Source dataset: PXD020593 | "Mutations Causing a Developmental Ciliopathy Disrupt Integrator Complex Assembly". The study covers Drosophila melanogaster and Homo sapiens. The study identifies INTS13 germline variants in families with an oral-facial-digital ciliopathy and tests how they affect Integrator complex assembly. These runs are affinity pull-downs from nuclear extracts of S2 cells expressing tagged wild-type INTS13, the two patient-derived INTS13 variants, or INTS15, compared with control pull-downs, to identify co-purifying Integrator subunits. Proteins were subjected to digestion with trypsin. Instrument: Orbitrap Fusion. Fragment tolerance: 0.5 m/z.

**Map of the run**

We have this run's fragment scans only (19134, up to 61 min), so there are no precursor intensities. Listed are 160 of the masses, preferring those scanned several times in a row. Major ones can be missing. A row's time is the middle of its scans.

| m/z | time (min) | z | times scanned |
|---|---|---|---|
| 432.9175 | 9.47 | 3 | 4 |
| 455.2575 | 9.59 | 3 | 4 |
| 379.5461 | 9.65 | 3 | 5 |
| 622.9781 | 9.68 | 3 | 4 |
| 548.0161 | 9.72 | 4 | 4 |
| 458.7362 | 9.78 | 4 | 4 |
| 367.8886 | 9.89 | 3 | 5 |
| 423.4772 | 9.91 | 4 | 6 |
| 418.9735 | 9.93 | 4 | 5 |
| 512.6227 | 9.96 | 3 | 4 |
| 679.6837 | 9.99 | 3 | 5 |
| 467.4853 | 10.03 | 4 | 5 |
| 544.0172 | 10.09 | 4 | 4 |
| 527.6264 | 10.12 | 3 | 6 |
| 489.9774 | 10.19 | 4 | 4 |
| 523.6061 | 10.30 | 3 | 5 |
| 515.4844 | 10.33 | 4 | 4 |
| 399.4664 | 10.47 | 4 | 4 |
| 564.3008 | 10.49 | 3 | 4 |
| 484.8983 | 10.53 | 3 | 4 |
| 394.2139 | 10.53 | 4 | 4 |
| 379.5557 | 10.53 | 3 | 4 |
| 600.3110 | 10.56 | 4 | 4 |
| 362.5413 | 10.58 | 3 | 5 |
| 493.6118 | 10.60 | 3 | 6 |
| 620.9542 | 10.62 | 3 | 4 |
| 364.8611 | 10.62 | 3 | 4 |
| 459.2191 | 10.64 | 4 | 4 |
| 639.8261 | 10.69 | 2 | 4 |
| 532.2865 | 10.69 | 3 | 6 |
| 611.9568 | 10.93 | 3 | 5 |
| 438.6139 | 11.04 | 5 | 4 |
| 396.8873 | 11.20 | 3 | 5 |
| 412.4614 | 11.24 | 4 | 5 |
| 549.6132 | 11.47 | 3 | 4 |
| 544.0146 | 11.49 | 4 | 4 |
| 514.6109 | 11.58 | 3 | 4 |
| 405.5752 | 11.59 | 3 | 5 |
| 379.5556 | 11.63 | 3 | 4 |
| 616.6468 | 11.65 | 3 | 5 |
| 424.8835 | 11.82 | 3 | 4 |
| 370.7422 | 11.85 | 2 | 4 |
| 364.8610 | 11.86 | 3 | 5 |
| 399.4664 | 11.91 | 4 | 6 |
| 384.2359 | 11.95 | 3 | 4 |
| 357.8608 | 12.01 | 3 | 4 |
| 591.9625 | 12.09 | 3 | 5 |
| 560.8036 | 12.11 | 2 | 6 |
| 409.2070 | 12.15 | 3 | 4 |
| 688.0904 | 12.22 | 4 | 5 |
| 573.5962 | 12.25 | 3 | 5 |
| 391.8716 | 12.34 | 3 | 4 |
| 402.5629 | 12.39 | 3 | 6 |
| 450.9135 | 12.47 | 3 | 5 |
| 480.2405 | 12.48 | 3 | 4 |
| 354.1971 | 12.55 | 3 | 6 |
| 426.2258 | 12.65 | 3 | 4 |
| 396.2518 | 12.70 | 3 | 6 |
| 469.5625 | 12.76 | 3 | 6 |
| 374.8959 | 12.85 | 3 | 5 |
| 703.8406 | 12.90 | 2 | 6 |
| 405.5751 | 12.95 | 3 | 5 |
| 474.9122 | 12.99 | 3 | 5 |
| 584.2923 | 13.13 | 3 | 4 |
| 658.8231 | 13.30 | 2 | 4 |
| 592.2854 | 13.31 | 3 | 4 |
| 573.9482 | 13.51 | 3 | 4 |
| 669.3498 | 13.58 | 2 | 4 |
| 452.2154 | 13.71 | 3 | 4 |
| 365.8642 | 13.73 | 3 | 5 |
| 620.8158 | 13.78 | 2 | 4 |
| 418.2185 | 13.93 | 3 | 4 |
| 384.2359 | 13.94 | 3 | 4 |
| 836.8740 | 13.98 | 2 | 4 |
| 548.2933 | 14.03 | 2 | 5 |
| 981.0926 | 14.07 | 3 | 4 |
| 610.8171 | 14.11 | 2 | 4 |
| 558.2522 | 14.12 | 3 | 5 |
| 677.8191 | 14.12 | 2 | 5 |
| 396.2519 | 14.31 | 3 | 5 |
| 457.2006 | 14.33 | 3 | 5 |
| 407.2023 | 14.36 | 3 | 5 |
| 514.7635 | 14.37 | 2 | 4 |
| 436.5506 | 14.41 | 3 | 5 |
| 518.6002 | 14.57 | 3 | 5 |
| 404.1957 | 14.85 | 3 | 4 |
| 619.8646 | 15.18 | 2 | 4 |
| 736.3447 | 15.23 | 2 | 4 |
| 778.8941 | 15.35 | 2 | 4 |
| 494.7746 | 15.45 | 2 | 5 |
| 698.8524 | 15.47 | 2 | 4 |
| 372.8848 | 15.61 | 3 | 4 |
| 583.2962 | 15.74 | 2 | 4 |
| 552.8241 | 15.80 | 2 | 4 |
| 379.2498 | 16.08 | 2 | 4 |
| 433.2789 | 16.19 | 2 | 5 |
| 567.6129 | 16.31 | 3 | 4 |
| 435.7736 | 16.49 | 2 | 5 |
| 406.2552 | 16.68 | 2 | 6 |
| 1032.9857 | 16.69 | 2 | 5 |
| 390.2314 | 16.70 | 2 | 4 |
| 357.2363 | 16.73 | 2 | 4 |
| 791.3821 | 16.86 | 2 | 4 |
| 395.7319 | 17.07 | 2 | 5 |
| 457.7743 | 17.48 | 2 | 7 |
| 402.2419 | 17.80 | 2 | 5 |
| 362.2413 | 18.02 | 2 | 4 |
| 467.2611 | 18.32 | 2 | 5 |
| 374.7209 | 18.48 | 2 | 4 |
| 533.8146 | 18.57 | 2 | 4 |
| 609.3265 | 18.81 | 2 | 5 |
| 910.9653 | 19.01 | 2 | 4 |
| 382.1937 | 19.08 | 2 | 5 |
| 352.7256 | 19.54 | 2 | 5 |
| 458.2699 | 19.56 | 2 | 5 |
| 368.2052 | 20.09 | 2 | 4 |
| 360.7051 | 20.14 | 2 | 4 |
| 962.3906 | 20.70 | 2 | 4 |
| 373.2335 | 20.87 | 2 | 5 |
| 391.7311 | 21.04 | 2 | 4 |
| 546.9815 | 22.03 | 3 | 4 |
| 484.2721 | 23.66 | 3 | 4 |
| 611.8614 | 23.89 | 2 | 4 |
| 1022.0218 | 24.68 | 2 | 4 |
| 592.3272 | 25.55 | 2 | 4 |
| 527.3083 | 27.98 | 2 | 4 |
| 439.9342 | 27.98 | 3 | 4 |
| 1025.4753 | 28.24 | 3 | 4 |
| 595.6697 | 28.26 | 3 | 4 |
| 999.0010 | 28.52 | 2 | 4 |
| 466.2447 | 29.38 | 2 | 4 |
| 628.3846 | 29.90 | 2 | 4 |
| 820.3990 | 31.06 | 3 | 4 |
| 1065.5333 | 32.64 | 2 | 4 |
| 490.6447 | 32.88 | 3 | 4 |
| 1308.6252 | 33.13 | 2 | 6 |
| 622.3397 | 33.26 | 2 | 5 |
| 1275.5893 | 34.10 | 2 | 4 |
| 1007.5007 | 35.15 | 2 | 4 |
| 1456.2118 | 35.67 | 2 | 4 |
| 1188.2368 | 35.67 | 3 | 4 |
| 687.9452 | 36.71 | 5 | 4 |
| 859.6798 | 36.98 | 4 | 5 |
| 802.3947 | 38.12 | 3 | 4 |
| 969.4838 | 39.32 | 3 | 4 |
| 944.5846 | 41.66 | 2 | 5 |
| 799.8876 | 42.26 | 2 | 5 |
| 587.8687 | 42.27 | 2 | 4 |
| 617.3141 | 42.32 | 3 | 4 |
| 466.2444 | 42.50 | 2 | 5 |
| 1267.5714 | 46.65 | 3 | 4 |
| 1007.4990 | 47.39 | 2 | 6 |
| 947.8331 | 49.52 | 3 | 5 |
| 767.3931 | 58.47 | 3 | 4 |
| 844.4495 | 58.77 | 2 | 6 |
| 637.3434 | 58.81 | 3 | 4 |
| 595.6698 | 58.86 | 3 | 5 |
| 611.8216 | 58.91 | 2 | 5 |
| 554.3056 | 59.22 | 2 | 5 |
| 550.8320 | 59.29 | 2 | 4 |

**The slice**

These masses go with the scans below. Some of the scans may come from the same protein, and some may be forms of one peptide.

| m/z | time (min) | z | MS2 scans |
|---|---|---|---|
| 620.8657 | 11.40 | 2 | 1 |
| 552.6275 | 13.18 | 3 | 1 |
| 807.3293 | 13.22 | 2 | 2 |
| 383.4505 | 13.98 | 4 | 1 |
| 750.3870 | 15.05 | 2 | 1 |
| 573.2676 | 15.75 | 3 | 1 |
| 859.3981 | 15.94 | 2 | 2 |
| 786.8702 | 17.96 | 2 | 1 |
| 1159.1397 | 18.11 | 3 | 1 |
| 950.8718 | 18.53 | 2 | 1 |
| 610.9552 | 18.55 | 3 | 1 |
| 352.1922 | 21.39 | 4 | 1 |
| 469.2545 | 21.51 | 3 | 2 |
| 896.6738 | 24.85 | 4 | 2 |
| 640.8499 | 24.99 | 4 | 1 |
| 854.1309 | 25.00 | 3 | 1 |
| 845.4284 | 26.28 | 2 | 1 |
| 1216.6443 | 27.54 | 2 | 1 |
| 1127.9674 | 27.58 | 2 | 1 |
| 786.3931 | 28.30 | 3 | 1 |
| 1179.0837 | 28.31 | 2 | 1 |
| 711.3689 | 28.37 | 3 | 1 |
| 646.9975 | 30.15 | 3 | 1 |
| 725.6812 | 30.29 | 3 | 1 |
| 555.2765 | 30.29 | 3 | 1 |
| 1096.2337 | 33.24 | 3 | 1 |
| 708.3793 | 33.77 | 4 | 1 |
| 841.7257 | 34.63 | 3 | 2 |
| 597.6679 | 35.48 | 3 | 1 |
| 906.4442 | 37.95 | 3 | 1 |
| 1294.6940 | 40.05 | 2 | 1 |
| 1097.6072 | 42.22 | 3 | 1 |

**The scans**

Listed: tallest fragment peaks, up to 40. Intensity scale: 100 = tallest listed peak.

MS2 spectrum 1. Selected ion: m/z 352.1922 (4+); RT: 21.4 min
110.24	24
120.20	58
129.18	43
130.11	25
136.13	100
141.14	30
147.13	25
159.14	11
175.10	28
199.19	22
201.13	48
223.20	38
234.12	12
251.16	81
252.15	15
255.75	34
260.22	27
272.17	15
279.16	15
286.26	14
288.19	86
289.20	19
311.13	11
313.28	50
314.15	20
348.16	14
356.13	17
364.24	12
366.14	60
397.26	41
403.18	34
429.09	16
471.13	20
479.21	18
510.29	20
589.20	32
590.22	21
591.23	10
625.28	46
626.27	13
Peptide: NFKDYIDLHIK
Assignment confidence: firm
Fragment assignments: 147.13 y1, 260.22 y2, 397.26 y3, 199.19 y3²⁺, 510.29 y4, 255.75 y4²⁺, 625.28 y5, 313.28 y5²⁺, 129.18 y1-H2O, 234.12 a2, 120.20 imm F, 136.13 imm Y, 626.27 y5 iso1

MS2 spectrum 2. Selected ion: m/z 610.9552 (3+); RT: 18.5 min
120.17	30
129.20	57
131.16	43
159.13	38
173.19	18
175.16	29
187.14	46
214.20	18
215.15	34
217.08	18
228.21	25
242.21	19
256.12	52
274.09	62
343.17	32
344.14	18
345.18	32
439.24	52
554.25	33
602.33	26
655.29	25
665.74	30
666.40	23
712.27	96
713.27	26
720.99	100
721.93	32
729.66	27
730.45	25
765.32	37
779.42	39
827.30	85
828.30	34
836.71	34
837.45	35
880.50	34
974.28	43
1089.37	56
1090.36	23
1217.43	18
Peptide: ASDVQIKDFN(deam)GTDYTR
Assignment confidence: firm
Fragment assignments: 175.16 y1, 439.24 y3, 554.25 y4, 655.29 y5, 712.27 y6, 827.30 y7, 974.28 y8, 1089.37 y9, 1217.43 y10, 665.74 y11²⁺, 729.66 y12²⁺, 779.42 y13²⁺, 836.71 y14²⁺, 880.50 y15²⁺, 159.13 b2, 274.09 b3, 131.16 a2, 120.17 imm F, 713.27 y6 iso1, 828.30 y7 iso1, 1090.36 y9 iso1

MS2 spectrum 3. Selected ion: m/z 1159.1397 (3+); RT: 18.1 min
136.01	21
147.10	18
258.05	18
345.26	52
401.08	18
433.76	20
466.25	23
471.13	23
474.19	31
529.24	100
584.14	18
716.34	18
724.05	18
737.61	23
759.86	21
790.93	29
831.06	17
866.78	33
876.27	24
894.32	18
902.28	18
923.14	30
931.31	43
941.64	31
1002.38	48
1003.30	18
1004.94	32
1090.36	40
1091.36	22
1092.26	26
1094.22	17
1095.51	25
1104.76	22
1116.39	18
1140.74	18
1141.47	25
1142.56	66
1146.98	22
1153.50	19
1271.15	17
Peptide: IQNDEDPEDEGEEDGDGDGSGAELANNSSPSPTK
Assignment confidence: tentative
Fragment assignments: 147.10 y1, 345.26 y3, 529.24 y5, 931.31 y9, 466.25 y9²⁺, 1002.38 y10, 902.28 y19²⁺, 471.13 b4, 923.14 b17²⁺, 1116.39 b22²⁺, 894.32 b16²⁺ or y19-NH3²⁺, 1003.30 y10 iso1

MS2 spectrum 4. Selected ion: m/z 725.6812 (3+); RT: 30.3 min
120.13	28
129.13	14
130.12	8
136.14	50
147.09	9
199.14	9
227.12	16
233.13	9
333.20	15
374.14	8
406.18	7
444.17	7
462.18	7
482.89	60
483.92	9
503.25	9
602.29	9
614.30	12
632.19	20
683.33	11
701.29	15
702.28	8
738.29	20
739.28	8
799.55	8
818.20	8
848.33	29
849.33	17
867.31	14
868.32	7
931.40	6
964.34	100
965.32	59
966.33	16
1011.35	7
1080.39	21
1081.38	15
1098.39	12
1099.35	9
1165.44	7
Peptide: KNEELSFYSLPEFEEWK
Assignment confidence: firm
Fragment assignments: 147.09 y1, 333.20 y2, 462.18 y3, 738.29 y5, 867.31 y6, 964.34 y7, 482.89 y7²⁺, 614.30 b5, 701.29 b6, 848.33 b7, 1011.35 b8, 1098.39 b9, 129.13 y1-H2O, 444.17 y3-H2O, 683.33 b6-H2O, 1080.39 b9-H2O, 120.13 imm F, 136.14 imm Y, 702.28 b6 iso1, 739.28 y5 iso1, 868.32 y6 iso1, 965.32 y7 iso1, 1081.38 b9-H2O iso1, 1099.35 b9 iso1

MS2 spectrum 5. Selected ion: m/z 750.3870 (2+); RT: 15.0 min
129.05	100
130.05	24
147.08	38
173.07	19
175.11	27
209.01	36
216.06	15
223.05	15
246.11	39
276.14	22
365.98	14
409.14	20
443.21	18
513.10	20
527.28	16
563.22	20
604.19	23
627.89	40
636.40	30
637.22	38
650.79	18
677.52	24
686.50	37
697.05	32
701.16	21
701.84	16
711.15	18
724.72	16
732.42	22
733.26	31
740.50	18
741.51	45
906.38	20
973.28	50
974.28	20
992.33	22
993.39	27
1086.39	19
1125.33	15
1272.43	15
Peptide: KVWLTNHMDEVK
Assignment confidence: firm
Fragment assignments: 147.08 y1, 246.11 y2, 973.28 y8, 1086.39 y9, 1272.43 y10, 637.22 y10²⁺, 686.50 y11²⁺, 527.28 b4, 1125.33 b9, 563.22 b9²⁺, 129.05 y1-H2O, 604.19 y5-NH3, 992.33 b8-H2O, 993.39 b8-NH3, 627.89 b10²⁺ or y10-H2O²⁺, 677.52 b11²⁺ or y11-H2O²⁺, 741.51 precursor-H2O²⁺, 974.28 y8 iso1

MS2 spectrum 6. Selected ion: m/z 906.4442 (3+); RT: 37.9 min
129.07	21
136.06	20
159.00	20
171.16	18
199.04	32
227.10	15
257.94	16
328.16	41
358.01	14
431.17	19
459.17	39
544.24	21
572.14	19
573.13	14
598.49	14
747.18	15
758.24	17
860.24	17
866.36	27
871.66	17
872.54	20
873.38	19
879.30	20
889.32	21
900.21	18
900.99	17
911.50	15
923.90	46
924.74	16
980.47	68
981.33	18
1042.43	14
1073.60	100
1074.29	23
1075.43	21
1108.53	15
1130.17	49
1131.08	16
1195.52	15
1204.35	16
Peptide: TPEMLWLDDLDALESKLNEVEEK
Assignment confidence: firm
Fragment assignments: 747.18 y6, 860.24 y7, 1204.35 y10, 866.36 y15²⁺, 923.90 y16²⁺, 980.47 y17²⁺, 1073.60 y18²⁺, 1130.17 y19²⁺, 1195.52 y20²⁺, 199.04 b2, 328.16 b3, 459.17 b4, 572.14 b5, 758.24 b6, 129.07 y1-H2O, 171.16 a2, 544.24 a5, 431.17 a4 or y7²⁺, 159.00 imm W

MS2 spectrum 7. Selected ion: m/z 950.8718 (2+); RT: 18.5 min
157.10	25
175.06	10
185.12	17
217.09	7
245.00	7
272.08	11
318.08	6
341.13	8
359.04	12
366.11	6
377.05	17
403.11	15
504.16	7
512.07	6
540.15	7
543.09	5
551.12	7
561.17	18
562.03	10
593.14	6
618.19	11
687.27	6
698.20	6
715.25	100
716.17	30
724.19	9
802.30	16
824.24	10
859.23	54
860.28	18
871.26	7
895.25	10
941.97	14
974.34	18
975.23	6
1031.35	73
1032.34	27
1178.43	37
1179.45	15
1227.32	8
Peptide: DESDDIDSEASSVC(cam)SER
Assignment confidence: good
Fragment assignments: 175.06 y1, 551.12 y4, 824.24 y7, 895.25 y8, 245.00 b2, 157.10 y1-H2O, 859.23 b8-H2O, 217.09 a2, 941.97 precursor-H2O²⁺, 860.28 b8-H2O iso1

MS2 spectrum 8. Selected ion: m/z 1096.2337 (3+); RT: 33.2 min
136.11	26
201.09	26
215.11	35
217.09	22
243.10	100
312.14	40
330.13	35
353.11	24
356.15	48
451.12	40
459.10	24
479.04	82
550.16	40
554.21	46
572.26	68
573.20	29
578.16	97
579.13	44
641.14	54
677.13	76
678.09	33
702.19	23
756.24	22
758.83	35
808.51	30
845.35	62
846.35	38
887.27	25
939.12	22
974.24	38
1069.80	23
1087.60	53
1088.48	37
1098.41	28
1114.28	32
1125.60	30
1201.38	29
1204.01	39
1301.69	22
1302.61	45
Peptide: LEISELPVGVWTQNYKENVLEPLSNGTEK
Assignment confidence: good
Fragment assignments: 845.35 y8, 974.24 y9, 1087.60 y10, 1125.60 y19²⁺, 1204.01 y21²⁺, 1301.69 y23²⁺, 243.10 b2, 356.15 b3, 572.26 b5, 554.21 b5-H2O, 215.11 a2, 136.11 imm Y, 573.20 b5 iso1, 846.35 y8 iso1, 1088.48 y10 iso1

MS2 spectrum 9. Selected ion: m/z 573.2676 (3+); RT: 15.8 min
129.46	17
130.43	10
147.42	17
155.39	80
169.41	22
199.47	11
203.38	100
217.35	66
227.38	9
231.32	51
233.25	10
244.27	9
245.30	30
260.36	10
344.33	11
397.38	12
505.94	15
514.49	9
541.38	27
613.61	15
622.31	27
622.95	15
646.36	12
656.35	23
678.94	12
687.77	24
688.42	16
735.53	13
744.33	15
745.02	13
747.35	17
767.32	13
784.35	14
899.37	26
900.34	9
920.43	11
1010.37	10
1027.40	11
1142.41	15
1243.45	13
Peptide: VMIMTDQDQDGSHIK
Assignment confidence: firm
Fragment assignments: 260.36 y2, 397.38 y3, 541.38 y5, 656.35 y6, 784.35 y7, 899.37 y8, 1027.40 y9, 514.49 y9²⁺, 1142.41 y10, 1243.45 y11, 622.31 y11²⁺, 687.77 y12²⁺, 744.33 y13²⁺, 231.32 b2, 344.33 b3, 767.32 y7-NH3, 678.94 y12-H2O²⁺, 735.53 y13-H2O²⁺, 203.38 a2, 900.34 y8 iso1

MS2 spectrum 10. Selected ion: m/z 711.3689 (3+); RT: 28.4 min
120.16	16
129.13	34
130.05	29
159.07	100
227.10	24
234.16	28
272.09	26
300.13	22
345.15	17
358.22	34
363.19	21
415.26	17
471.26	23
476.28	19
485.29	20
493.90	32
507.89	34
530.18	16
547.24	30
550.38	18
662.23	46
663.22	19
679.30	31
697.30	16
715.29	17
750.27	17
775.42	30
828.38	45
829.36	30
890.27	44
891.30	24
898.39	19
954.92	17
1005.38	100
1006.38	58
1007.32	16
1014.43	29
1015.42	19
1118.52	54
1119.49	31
Peptide: KKTPEMLWLDDLDALESK
Assignment confidence: firm
Fragment assignments: 234.16 y2, 363.19 y3, 476.28 y4, 547.24 y5, 662.23 y6, 775.42 y7, 890.27 y8, 1005.38 y9, 1118.52 y10, 358.22 b3, 715.29 b6, 828.38 b7, 1014.43 b8, 507.89 b8²⁺, 679.30 b11²⁺, 345.15 y3-H2O, 530.18 y5-NH3, 697.30 b6-H2O, 129.13 b2²⁺ or y1-H2O, 159.07 imm W, 663.22 y6 iso1, 829.36 b7 iso1, 891.30 y8 iso1, 1006.38 y9 iso1, 1015.42 b8 iso1, 1119.49 y10 iso1

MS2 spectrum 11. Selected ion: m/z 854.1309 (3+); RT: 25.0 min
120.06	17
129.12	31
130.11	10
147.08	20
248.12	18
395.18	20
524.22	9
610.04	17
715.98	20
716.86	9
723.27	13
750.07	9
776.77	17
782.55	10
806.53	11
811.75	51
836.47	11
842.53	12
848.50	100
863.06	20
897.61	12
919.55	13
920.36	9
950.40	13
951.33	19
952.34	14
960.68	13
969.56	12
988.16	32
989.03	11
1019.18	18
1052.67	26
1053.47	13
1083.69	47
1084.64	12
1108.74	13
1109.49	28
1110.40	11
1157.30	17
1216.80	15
Peptide: KSQLEHILLRPDSYIGSVEFTK
Assignment confidence: firm
Fragment assignments: 147.08 y1, 248.12 y2, 395.18 y3, 524.22 y4, 750.07 y13²⁺, 806.53 y14²⁺, 863.06 y15²⁺, 919.55 y16²⁺, 988.16 y17²⁺, 1052.67 y18²⁺, 1109.49 y19²⁺, 782.55 y20³⁺, 1216.80 y21²⁺, 811.75 y21³⁺, 723.27 b6, 836.47 b7, 610.04 b10²⁺, 715.98 b12²⁺, 897.61 b15²⁺, 969.56 b17²⁺, 1019.18 b18²⁺, 1083.69 b19²⁺, 1157.30 b20²⁺, 129.12 y1-H2O, 960.68 b17-H2O²⁺, 848.50 precursor-H2O³⁺, 120.06 imm F

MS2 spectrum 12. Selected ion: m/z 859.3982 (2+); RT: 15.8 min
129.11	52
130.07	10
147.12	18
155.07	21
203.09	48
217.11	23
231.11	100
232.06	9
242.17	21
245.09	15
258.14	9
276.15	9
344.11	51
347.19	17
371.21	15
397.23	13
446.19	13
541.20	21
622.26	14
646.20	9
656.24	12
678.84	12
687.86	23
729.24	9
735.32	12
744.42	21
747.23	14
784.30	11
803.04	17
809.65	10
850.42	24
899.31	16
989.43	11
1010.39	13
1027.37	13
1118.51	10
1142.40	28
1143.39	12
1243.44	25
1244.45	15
The same neutral mass as scan 9, in a different charge state and at about the same time. Shared peaks include scan 9's y7, y8, y9, y10, y11, y11²⁺, y12²⁺ and y13²⁺.
Peptide: VMIMTDQDQDGSHIK
Assignment confidence: firm
Fragment assignments: 147.12 y1, 397.23 y3, 541.20 y5, 656.24 y6, 784.30 y7, 899.31 y8, 1027.37 y9, 1142.40 y10, 1243.44 y11, 622.26 y11²⁺, 687.86 y12²⁺, 744.42 y13²⁺, 231.11 b2, 344.11 b3, 129.11 y1-H2O, 242.17 y2-H2O, 1010.39 y9-NH3, 678.84 y12-H2O²⁺, 735.32 y13-H2O²⁺, 203.09 a2, 850.42 precursor-H2O²⁺, 1143.39 y10 iso1, 1244.45 y11 iso1

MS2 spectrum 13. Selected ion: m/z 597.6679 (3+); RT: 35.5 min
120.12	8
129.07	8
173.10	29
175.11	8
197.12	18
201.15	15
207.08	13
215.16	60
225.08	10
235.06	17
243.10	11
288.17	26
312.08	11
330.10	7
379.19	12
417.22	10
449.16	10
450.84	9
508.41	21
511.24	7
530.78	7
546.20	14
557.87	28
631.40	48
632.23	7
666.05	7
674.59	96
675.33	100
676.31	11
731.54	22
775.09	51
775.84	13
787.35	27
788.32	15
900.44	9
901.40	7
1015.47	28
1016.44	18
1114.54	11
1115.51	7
Peptide: ELSLSFVDILKEELR
Assignment confidence: firm
Fragment assignments: 175.11 y1, 288.17 y2, 417.22 y3, 546.20 y4, 787.35 y6, 900.44 y7, 450.84 y7²⁺, 1015.47 y8, 508.41 y8²⁺, 1114.54 y9, 557.87 y9²⁺, 631.40 y10²⁺, 675.33 y11²⁺, 731.54 y12²⁺, 775.09 y13²⁺, 243.10 b2, 330.10 b3, 225.08 b2-H2O, 312.08 b3-H2O, 215.16 a2, 120.12 imm F, 788.32 y6 iso1, 1016.44 y8 iso1, 1115.51 y9 iso1

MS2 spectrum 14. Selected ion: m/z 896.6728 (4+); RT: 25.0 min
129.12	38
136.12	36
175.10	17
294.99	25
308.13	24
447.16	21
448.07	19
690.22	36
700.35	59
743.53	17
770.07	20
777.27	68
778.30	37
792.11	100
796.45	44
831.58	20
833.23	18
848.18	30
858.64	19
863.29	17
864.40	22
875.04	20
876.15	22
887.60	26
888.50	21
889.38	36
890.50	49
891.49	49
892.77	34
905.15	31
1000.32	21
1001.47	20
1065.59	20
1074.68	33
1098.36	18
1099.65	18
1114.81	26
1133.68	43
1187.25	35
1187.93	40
Peptide: KNEELSFYSLPEFEEWKNDTANHHTYNIK
Assignment confidence: good
Fragment assignments: 1000.32 y16²⁺, 1187.25 y19²⁺, 792.11 y19³⁺, 858.64 y21³⁺, 1114.81 y27³⁺, 308.13 b5²⁺, 1098.36 b9, 796.45 b19³⁺, 891.49 b22³⁺, 129.12 y1-H2O, 136.12 imm Y

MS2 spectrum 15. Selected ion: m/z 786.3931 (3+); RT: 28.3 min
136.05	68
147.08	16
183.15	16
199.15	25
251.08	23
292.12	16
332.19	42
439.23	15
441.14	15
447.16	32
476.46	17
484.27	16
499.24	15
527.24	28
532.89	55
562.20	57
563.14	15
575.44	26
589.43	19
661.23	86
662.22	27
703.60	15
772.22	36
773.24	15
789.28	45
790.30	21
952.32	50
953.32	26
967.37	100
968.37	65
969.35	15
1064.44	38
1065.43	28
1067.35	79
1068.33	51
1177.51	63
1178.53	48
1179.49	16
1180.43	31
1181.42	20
Peptide: LIYHPLDDPLLDYQVDDGQK
Assignment confidence: firm
Fragment assignments: 147.08 y1, 332.19 y3, 447.16 y4, 562.20 y5, 661.23 y6, 789.28 y7, 952.32 y8, 1067.35 y9, 1180.43 y10, 527.24 b4, 967.37 b8, 484.27 b8²⁺, 1064.44 b9, 532.89 b9²⁺, 1177.51 b10, 589.43 b10²⁺, 703.60 b12²⁺, 772.22 y7-NH3, 199.15 a2, 499.24 a4, 136.05 imm Y, 563.14 y5 iso1, 662.22 y6 iso1, 773.24 y7-NH3 iso1, 790.30 y7 iso1, 953.32 y8 iso1, 968.37 b8 iso1, 1065.43 b9 iso1, 1068.33 y9 iso1, 1178.53 b10 iso1, 1181.42 y10 iso1

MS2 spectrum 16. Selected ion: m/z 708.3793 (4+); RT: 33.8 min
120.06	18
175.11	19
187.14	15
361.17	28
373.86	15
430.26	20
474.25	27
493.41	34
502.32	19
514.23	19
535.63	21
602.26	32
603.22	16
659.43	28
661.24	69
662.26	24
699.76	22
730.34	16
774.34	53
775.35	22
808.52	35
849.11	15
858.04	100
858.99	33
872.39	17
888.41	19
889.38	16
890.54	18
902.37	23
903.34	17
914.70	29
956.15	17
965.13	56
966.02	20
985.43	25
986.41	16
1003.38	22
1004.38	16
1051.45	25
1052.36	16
Peptide: VREEFLQTIVNALHEYGTQQLSVR
Assignment confidence: firm
Fragment assignments: 175.11 y1, 361.17 y3, 474.25 y4, 602.26 y5, 730.34 y6, 888.41 y8, 1051.45 y9, 659.43 y11²⁺, 808.52 y14²⁺, 858.04 y15²⁺, 914.70 y16²⁺, 965.13 y17²⁺, 514.23 b4, 661.24 b5, 774.34 b6, 902.37 b7, 1003.38 b8, 502.32 b8²⁺, 890.54 b15²⁺, 849.11 y15-H2O²⁺, 956.15 y17-H2O²⁺, 985.43 b8-H2O, 120.06 imm F, 603.22 y5 iso1, 662.26 b5 iso1, 775.35 b6 iso1, 903.34 b7 iso1, 1004.38 b8 iso1, 1052.36 y9 iso1

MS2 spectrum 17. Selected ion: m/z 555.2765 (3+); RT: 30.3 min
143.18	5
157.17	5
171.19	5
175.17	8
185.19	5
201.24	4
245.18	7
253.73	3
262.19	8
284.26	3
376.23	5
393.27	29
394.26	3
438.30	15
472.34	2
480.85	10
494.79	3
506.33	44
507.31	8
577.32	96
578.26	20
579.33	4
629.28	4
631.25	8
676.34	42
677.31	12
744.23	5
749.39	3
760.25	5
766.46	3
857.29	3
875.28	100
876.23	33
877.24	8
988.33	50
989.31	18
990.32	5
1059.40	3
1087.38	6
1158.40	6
Peptide: MDRLDEDIVALMSR
Assignment confidence: firm
Fragment assignments: 175.17 y1, 262.19 y2, 393.27 y3, 506.33 y4, 253.73 y4²⁺, 577.32 y5, 676.34 y6, 760.25 b6, 875.28 b7, 438.30 b7²⁺, 988.33 b8, 494.79 b8²⁺, 1087.38 b9, 1158.40 b10, 157.17 y1-H2O, 245.18 y2-NH3, 376.23 y3-NH3, 857.29 b7-H2O, 631.25 b5 or y11²⁺, 394.26 y3 iso1, 507.31 y4 iso1, 578.26 y5 iso1, 677.31 y6 iso1, 876.23 b7 iso1, 989.31 b8 iso1

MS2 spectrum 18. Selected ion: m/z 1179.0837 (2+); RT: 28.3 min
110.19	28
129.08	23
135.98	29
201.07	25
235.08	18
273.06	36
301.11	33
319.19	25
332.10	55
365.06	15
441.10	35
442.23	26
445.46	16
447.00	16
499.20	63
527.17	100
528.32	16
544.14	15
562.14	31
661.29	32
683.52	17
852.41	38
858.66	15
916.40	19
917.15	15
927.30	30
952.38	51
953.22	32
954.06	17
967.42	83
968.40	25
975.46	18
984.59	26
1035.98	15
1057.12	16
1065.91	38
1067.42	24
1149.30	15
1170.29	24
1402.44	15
Same neutral mass as scan 15, at another charge and at about the same time. Recurring here: scan 15's b4, b8, y3, y4, y5, y6, y8 and y9.
Peptide: LIYHPLDDPLLDYQVDDGQK
Assignment confidence: firm
Fragment assignments: 332.10 y3, 447.00 y4, 562.14 y5, 661.29 y6, 952.38 y8, 1067.42 y9, 916.40 y16²⁺, 984.59 y17²⁺, 1065.91 y18²⁺, 527.17 b4, 852.41 b7, 967.42 b8, 129.08 y1-H2O, 544.14 y5-H2O, 975.46 y17-H2O²⁺, 1057.12 y18-H2O²⁺, 499.20 a4, 1170.29 precursor-H2O²⁺, 110.19 imm H, 135.98 imm Y, 528.32 b4 iso1, 953.22 y8 iso1, 968.40 b8 iso1

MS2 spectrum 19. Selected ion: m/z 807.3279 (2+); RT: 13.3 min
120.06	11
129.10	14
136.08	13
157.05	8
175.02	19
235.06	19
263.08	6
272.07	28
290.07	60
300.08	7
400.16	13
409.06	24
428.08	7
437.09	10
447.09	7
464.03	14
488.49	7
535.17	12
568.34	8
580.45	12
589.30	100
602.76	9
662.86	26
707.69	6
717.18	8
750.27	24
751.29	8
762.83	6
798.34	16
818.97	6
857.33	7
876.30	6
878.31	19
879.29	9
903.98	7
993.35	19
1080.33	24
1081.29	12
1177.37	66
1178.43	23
Peptide: SSDFPSDQSQAC(cam)ER
Assignment confidence: firm
Fragment assignments: 464.03 y3, 535.17 y4, 750.27 y6, 878.31 y7, 993.35 y8, 1080.33 y9, 1177.37 y10, 589.30 y10²⁺, 662.86 y11²⁺, 290.07 b3, 437.09 b4, 447.09 y3-NH3, 272.07 b3-H2O, 409.06 a4, 175.02 b2 or y1, 798.34 precursor-H2O²⁺, 120.06 imm F, 751.29 y6 iso1, 879.29 y7 iso1, 1081.29 y9 iso1, 1178.43 y10 iso1

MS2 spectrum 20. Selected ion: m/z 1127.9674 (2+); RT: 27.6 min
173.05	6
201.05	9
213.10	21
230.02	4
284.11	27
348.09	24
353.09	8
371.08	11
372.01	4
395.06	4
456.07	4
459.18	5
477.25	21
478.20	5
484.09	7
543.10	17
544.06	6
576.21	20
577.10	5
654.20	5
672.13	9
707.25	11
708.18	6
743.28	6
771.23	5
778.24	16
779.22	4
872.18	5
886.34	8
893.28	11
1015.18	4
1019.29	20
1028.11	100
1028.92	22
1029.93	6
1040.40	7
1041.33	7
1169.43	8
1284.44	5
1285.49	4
Peptide: AEPDASGDEVDEFDAMVEGGSK
Assignment confidence: firm
Fragment assignments: 348.09 y4, 477.25 y5, 576.21 y6, 707.25 y7, 778.24 y8, 893.28 y9, 1040.40 y10, 1169.43 y11, 1284.44 y12, 886.34 y17²⁺, 1028.11 y20²⁺, 201.05 b2, 484.09 b5, 743.28 b8, 872.18 b9, 459.18 y5-H2O, 395.06 b4-H2O, 173.05 a2, 456.07 a5, 543.10 a6, 478.20 y5 iso1, 577.10 y6 iso1, 708.18 y7 iso1, 779.22 y8 iso1, 1285.49 y12 iso1

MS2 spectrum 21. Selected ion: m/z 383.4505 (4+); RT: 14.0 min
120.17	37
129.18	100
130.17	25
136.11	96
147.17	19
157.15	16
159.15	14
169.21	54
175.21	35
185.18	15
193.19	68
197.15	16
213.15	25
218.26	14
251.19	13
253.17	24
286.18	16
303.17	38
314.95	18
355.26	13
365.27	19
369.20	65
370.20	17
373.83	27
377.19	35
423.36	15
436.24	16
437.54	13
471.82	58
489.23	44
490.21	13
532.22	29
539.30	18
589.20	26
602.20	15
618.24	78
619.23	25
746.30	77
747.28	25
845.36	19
Peptide: GYRPDPVKEWQR
Assignment confidence: firm
Fragment assignments: 175.21 y1, 303.17 y2, 489.23 y3, 618.24 y4, 746.30 y5, 373.83 y5²⁺, 845.36 y6, 423.36 y6²⁺, 471.82 y7²⁺, 314.95 y7³⁺, 437.54 y10³⁺, 377.19 b3, 589.20 b5, 157.15 y1-H2O, 193.19 a2, 286.18 y2-NH3 or b5-H2O²⁺, 136.11 imm Y, 159.15 imm W, 490.21 y3 iso1, 619.23 y4 iso1, 747.28 y5 iso1

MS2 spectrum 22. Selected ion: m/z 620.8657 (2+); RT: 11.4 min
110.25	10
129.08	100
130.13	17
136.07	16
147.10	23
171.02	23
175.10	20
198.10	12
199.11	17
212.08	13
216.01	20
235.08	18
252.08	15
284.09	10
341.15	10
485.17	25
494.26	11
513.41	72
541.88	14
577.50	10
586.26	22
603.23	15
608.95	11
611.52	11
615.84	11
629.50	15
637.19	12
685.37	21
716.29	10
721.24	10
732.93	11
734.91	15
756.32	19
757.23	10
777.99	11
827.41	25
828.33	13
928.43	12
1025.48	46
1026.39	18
Peptide: SKPTAAVTPIQK
Assignment confidence: firm
Fragment assignments: 147.10 y1, 586.26 y5, 685.37 y6, 827.41 y8, 928.43 y9, 1025.48 y10, 513.41 y10²⁺, 577.50 y11²⁺, 216.01 b2, 129.08 y1-H2O, 198.10 b2-H2O, 199.11 b2-NH3, 637.19 b7-H2O, 485.17 y4 or b5, 756.32 y7 or b8, 828.33 y8 iso1, 1026.39 y10 iso1

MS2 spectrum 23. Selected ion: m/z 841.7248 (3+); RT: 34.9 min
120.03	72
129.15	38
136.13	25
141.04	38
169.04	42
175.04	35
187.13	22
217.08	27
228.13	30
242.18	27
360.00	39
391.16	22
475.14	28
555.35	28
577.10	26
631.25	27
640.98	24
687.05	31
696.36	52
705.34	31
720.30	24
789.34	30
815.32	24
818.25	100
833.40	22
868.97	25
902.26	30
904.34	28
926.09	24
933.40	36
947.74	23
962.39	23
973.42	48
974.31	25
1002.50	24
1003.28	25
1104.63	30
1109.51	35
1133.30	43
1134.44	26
Peptide: APFDDIETIIQFC(cam)ASTHWSER
Assignment confidence: firm
Fragment assignments: 175.04 y1, 391.16 y3, 577.10 y4, 815.32 y6, 902.26 y7, 973.42 y8, 1133.30 y9, 640.98 y10²⁺, 933.40 y15²⁺, 1104.63 y18²⁺, 169.04 b2, 1002.50 b9, 687.05 b12-H2O²⁺, 141.04 a2, 631.25 a6, 818.25 y13²⁺ or y20³⁺, 120.03 imm F, 974.31 y8 iso1, 1134.44 y9 iso1

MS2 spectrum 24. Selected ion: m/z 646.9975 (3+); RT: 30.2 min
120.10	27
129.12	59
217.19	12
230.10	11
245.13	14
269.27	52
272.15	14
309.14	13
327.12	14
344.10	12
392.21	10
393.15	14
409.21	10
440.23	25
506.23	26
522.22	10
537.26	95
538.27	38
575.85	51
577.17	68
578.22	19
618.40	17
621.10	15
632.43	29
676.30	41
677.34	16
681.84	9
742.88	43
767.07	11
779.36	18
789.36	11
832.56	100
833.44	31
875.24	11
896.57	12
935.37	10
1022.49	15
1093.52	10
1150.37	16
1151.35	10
Relative to scan 17, the neutral mass is about 275.16 Da heavier. The peaks in common include scan 17's y3, y4, y5 and y6. Shifted by that mass, divided by the ion's charge: scan 17's b7 to 1150.37 (b9 here), b7²⁺ to 575.85 (b9²⁺ here), b8²⁺ to 632.43 (b10²⁺ here).
Peptide: FKMDRLDEDIVALMSR
Assignment confidence: firm
Fragment assignments: 393.15 y3, 506.23 y4, 577.17 y5, 676.30 y6, 789.36 y7, 767.07 y13²⁺, 832.56 y14²⁺, 896.57 y15²⁺, 522.22 b4, 1150.37 b9, 575.85 b9²⁺, 632.43 b10²⁺, 681.84 b11²⁺, 120.10 imm F, 578.22 y5 iso1, 677.34 y6 iso1, 1151.35 b9 iso1

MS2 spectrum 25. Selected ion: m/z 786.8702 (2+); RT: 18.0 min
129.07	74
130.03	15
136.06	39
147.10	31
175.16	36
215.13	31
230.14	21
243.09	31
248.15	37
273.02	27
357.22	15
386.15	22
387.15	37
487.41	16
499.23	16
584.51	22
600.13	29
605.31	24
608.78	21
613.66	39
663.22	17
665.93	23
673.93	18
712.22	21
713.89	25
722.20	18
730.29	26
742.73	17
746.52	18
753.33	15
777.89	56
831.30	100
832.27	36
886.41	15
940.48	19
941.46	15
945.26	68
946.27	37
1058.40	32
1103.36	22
Peptide: LESGQINPESMPDR
Assignment confidence: firm
Fragment assignments: 175.16 y1, 605.31 y5, 831.30 y7, 945.26 y8, 1058.40 y9, 665.93 y12²⁺, 730.29 y13²⁺, 243.09 b2, 273.02 y2-NH3, 215.13 a2, 940.48 a9, 387.15 y3 or b4, 777.89 precursor-H2O²⁺, 832.27 y7 iso1, 946.27 y8 iso1

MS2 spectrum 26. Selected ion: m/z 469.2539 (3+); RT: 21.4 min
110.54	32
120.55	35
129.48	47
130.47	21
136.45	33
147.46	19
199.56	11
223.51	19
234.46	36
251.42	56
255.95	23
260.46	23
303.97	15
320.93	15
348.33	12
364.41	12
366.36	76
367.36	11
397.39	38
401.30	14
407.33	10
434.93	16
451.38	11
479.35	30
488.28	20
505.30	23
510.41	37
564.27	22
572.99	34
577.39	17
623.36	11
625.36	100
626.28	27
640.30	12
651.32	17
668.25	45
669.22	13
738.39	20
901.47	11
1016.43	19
Same neutral mass as scan 1, at another charge and at about the same time. Shared peaks include that scan's y2, y3, y4, y4²⁺ and y5.
Peptide: NFKDYIDLHIK
Assignment confidence: firm
Fragment assignments: 260.46 y2, 397.39 y3, 510.41 y4, 255.95 y4²⁺, 625.36 y5, 738.39 y6, 901.47 y7, 451.38 y7²⁺, 1016.43 y8, 572.99 y9²⁺, 668.25 b5, 488.28 b4-NH3, 505.30 b4 or b8²⁺, 136.45 imm Y, 626.28 y5 iso1, 669.22 b5 iso1

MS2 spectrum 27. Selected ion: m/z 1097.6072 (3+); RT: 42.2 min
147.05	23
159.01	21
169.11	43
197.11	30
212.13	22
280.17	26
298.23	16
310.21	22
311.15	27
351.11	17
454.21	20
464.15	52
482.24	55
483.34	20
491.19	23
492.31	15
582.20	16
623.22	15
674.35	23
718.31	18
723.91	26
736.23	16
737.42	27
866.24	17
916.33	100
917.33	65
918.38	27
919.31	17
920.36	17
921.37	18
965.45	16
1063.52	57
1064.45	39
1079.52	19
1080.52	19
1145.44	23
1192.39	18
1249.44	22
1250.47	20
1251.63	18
Peptide: IAPSLPLDLSINIVNPVIATGEFPTNLC(cam)AIK
Assignment confidence: good
Fragment assignments: 147.05 y1, 491.19 y4, 718.31 y6, 916.33 y8, 1063.52 y9, 1249.44 y11, 866.24 y16²⁺, 482.24 b5, 920.36 b9, 723.91 b14²⁺, 351.11 b4-H2O, 464.15 b5-H2O, 454.21 a5, 674.35 b7-H2O or b13²⁺, 483.34 b5 iso1, 917.33 y8 iso1, 1064.45 y9 iso1, 1250.47 y11 iso1

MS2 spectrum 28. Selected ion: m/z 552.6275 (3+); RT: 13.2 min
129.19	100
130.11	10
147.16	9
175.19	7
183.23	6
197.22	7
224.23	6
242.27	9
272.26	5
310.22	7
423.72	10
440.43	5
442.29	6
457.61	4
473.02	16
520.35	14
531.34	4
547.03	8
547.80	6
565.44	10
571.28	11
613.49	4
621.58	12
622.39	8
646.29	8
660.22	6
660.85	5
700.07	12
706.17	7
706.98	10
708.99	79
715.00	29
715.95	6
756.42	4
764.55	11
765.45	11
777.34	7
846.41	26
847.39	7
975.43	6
Peptide: KVWLTNHMDEVKR
Assignment confidence: firm
Fragment assignments: 175.19 y1, 531.34 y4, 646.29 y5, 777.34 y6, 457.61 y7²⁺, 565.44 y9²⁺, 621.58 y10²⁺, 715.00 y11²⁺, 764.55 y12²⁺, 440.43 b7²⁺, 547.03 precursor-H2O³⁺

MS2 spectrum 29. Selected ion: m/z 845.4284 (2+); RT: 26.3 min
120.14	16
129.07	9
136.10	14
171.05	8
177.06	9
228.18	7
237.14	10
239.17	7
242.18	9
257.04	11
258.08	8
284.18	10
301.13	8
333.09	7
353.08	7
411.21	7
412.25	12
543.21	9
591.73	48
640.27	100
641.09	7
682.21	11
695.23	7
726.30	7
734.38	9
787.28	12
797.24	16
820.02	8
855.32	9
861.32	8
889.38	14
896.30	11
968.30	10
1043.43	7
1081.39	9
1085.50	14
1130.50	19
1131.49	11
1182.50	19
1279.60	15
Peptide: GFQQVSFVN(deam)SIATYK
Assignment confidence: good
Fragment assignments: 411.21 y3, 682.21 y6, 797.24 y7, 896.30 y8, 1043.43 y9, 1130.50 y10, 333.09 b3, 1279.60 b12, 734.38 y13-H2O²⁺, 543.21 b5-NH3, 177.06 a2, 120.14 imm F, 136.10 imm Y, 1131.49 y10 iso1

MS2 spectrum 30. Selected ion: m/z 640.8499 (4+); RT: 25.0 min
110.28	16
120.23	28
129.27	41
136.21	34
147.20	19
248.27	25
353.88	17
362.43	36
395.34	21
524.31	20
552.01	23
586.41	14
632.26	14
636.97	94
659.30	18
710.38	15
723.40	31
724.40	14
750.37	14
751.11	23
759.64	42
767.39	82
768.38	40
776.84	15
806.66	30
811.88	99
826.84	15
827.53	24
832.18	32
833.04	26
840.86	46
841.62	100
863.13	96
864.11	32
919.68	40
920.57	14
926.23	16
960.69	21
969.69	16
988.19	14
Same neutral mass as scan 11, at another charge and at about the same time. Shared peaks include that scan's y2, y3, y4, y14²⁺, y15²⁺, y16²⁺, y17²⁺ and y21³⁺.
Peptide: KSQLEHILLRPDSYIGSVEFTK
Assignment confidence: firm
Fragment assignments: 147.20 y1, 248.27 y2, 395.34 y3, 524.31 y4, 710.38 y6, 767.39 y7, 806.66 y14²⁺, 863.13 y15²⁺, 919.68 y16²⁺, 988.19 y17²⁺, 659.30 y17³⁺, 811.88 y21³⁺, 586.41 b5, 723.40 b6, 362.43 b6²⁺, 759.64 b13²⁺, 840.86 b14²⁺, 926.23 b16²⁺, 969.69 b17²⁺, 832.18 b14-H2O²⁺, 960.69 b17-H2O²⁺, 120.23 imm F, 136.21 imm Y, 724.40 b6 iso1, 768.38 y7 iso1

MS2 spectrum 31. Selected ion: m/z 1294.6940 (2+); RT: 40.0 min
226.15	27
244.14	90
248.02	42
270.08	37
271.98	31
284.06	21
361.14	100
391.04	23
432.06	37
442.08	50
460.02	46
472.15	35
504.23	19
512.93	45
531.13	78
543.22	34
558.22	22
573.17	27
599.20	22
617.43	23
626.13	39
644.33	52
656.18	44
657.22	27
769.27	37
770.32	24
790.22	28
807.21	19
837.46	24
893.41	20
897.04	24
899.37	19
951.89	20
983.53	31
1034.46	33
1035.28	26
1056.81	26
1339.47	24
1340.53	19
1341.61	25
Peptide: SC(cam)LVALYNLNTPQMTLLLADLPK
Assignment confidence: firm
Fragment assignments: 244.14 y2, 472.15 y4, 543.22 y5, 656.18 y6, 769.27 y7, 983.53 y9, 1339.47 y12, 248.02 b2, 361.14 b3, 460.02 b4, 531.13 b5, 644.33 b6, 807.21 b7, 1034.46 b9, 226.15 y2-H2O, 442.08 b4-H2O, 626.13 b6-H2O, 432.06 a4, 893.41 a8, 770.32 y7 iso1, 1035.28 b9 iso1, 1340.53 y12 iso1

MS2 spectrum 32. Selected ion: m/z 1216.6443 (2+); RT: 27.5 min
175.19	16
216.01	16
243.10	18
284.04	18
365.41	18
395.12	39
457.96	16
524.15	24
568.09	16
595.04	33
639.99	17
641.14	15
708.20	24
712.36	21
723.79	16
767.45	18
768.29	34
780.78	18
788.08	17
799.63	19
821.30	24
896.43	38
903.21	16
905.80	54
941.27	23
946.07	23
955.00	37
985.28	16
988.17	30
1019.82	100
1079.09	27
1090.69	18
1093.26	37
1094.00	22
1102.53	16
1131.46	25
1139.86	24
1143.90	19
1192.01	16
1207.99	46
Relative to scan 30, the neutral mass is about 128.10 Da lighter. Recurring here: scan 30's y3, y4, y7 and y17²⁺. Moved by the same mass, divided by the ion's charge: that scan's b5 to 457.96 (b4 here), b6 to 595.04 (b5 here), b17²⁺ to 905.80 (b16²⁺ here).
Peptide: SQLEHILLRPDSYIGSVEFTK
Assignment confidence: firm
Fragment assignments: 395.12 y3, 524.15 y4, 767.45 y7, 988.17 y17²⁺, 216.01 b2, 457.96 b4, 595.04 b5, 708.20 b6, 821.30 b7, 1090.69 b9, 905.80 b16²⁺, 955.00 b17²⁺, 1019.82 b18²⁺, 1093.26 b19²⁺, 1207.99 precursor-H2O²⁺

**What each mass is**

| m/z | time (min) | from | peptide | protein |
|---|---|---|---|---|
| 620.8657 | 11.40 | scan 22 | SKPTAAVTPIQK | Jasper |
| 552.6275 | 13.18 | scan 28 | KVWLTNHMDEVKR | Top2 |
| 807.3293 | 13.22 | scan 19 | SSDFPSDQSQAC(cam)ER | chb |
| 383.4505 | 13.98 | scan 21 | GYRPDPVKEWQR | Top2 |
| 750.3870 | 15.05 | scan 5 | KVWLTNHMDEVK | Top2 |
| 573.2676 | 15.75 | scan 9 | VMIMTDQDQDGSHIK | Top2 |
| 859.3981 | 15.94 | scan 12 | VMIMTDQDQDGSHIK | Top2 |
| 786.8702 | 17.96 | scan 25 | LESGQINPESMPDR | Jasper |
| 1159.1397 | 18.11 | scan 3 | IQNDEDPEDEGEEDGDGDGSGAELANNSSPSPTK (uncertain) | D1, if the peptide is right |
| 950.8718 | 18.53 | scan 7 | DESDDIDSEASSVC(cam)SER | chb |
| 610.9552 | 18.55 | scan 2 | ASDVQIKDFN(deam)GTDYTR | Top2 |
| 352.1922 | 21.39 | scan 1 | NFKDYIDLHIK | Top2 |
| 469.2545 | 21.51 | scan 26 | NFKDYIDLHIK | Top2 |
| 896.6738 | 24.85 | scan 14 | KNEELSFYSLPEFEEWKNDTANHHTYNIK | Top2 |
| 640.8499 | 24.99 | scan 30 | KSQLEHILLRPDSYIGSVEFTK | Top2 |
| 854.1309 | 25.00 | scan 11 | KSQLEHILLRPDSYIGSVEFTK | Top2 |
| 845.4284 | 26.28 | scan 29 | GFQQVSFVN(deam)SIATYK | Top2 |
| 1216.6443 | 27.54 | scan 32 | SQLEHILLRPDSYIGSVEFTK | Top2 |
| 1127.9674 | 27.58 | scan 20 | AEPDASGDEVDEFDAMVEGGSK | Top2 |
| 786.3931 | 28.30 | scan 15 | LIYHPLDDPLLDYQVDDGQK | Top2 |
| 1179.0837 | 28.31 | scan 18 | LIYHPLDDPLLDYQVDDGQK | Top2 |
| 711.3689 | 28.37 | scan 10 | KKTPEMLWLDDLDALESK | Top2 |
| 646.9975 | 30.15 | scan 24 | FKMDRLDEDIVALMSR | Top2 |
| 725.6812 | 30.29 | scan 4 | KNEELSFYSLPEFEEWK | Top2 |
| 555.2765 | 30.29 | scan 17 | MDRLDEDIVALMSR | Top2 |
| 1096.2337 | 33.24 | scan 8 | LEISELPVGVWTQNYKENVLEPLSNGTEK | Top2 |
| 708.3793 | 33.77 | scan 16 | VREEFLQTIVNALHEYGTQQLSVR | chb |
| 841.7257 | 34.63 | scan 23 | APFDDIETIIQFC(cam)ASTHWSER | chb |
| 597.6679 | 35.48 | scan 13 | ELSLSFVDILKEELR | chb |
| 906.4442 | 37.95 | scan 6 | TPEMLWLDDLDALESKLNEVEEK | Top2 |
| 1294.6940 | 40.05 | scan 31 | SC(cam)LVALYNLNTPQMTLLLADLPK | chb |
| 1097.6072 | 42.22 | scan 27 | IAPSLPLDLSINIVNPVIATGEFPTNLC(cam)AIK | chb |

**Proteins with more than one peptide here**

- Scans 1, 2, 4, 5, 6, 8, 9, 10, 11, 12, 14, 15, 17, 18, 20, 21, 24, 26, 28, 29, 30 and 32: 18 peptides of DNA topoisomerase 2 (Top2, P15348). These scans cover residues 17-38, 182-197, 207-222, 247-257, 288-302, 516-530, 563-591, 642-654, 796-815, 901-929, 1063-1074, 1158-1182 and 1279-1300 of its 1447 residues.
- Scans 7, 13, 16, 19, 23, 27 and 31: 7 peptides of CLIP-associating protein (chb, Q9NBD7). These scans cover residues 144-167, 365-379, 789-805, 835-855, 994-1007, 1030-1052 and 1363-1393 of its 1491 residues.
- Scans 22 and 25: 2 peptides of JIL-1 anchoring and stabilizing protein, isoform A (Jasper, Q9VAA9). These scans cover residues 205-216 and 275-288 of its 475 residues.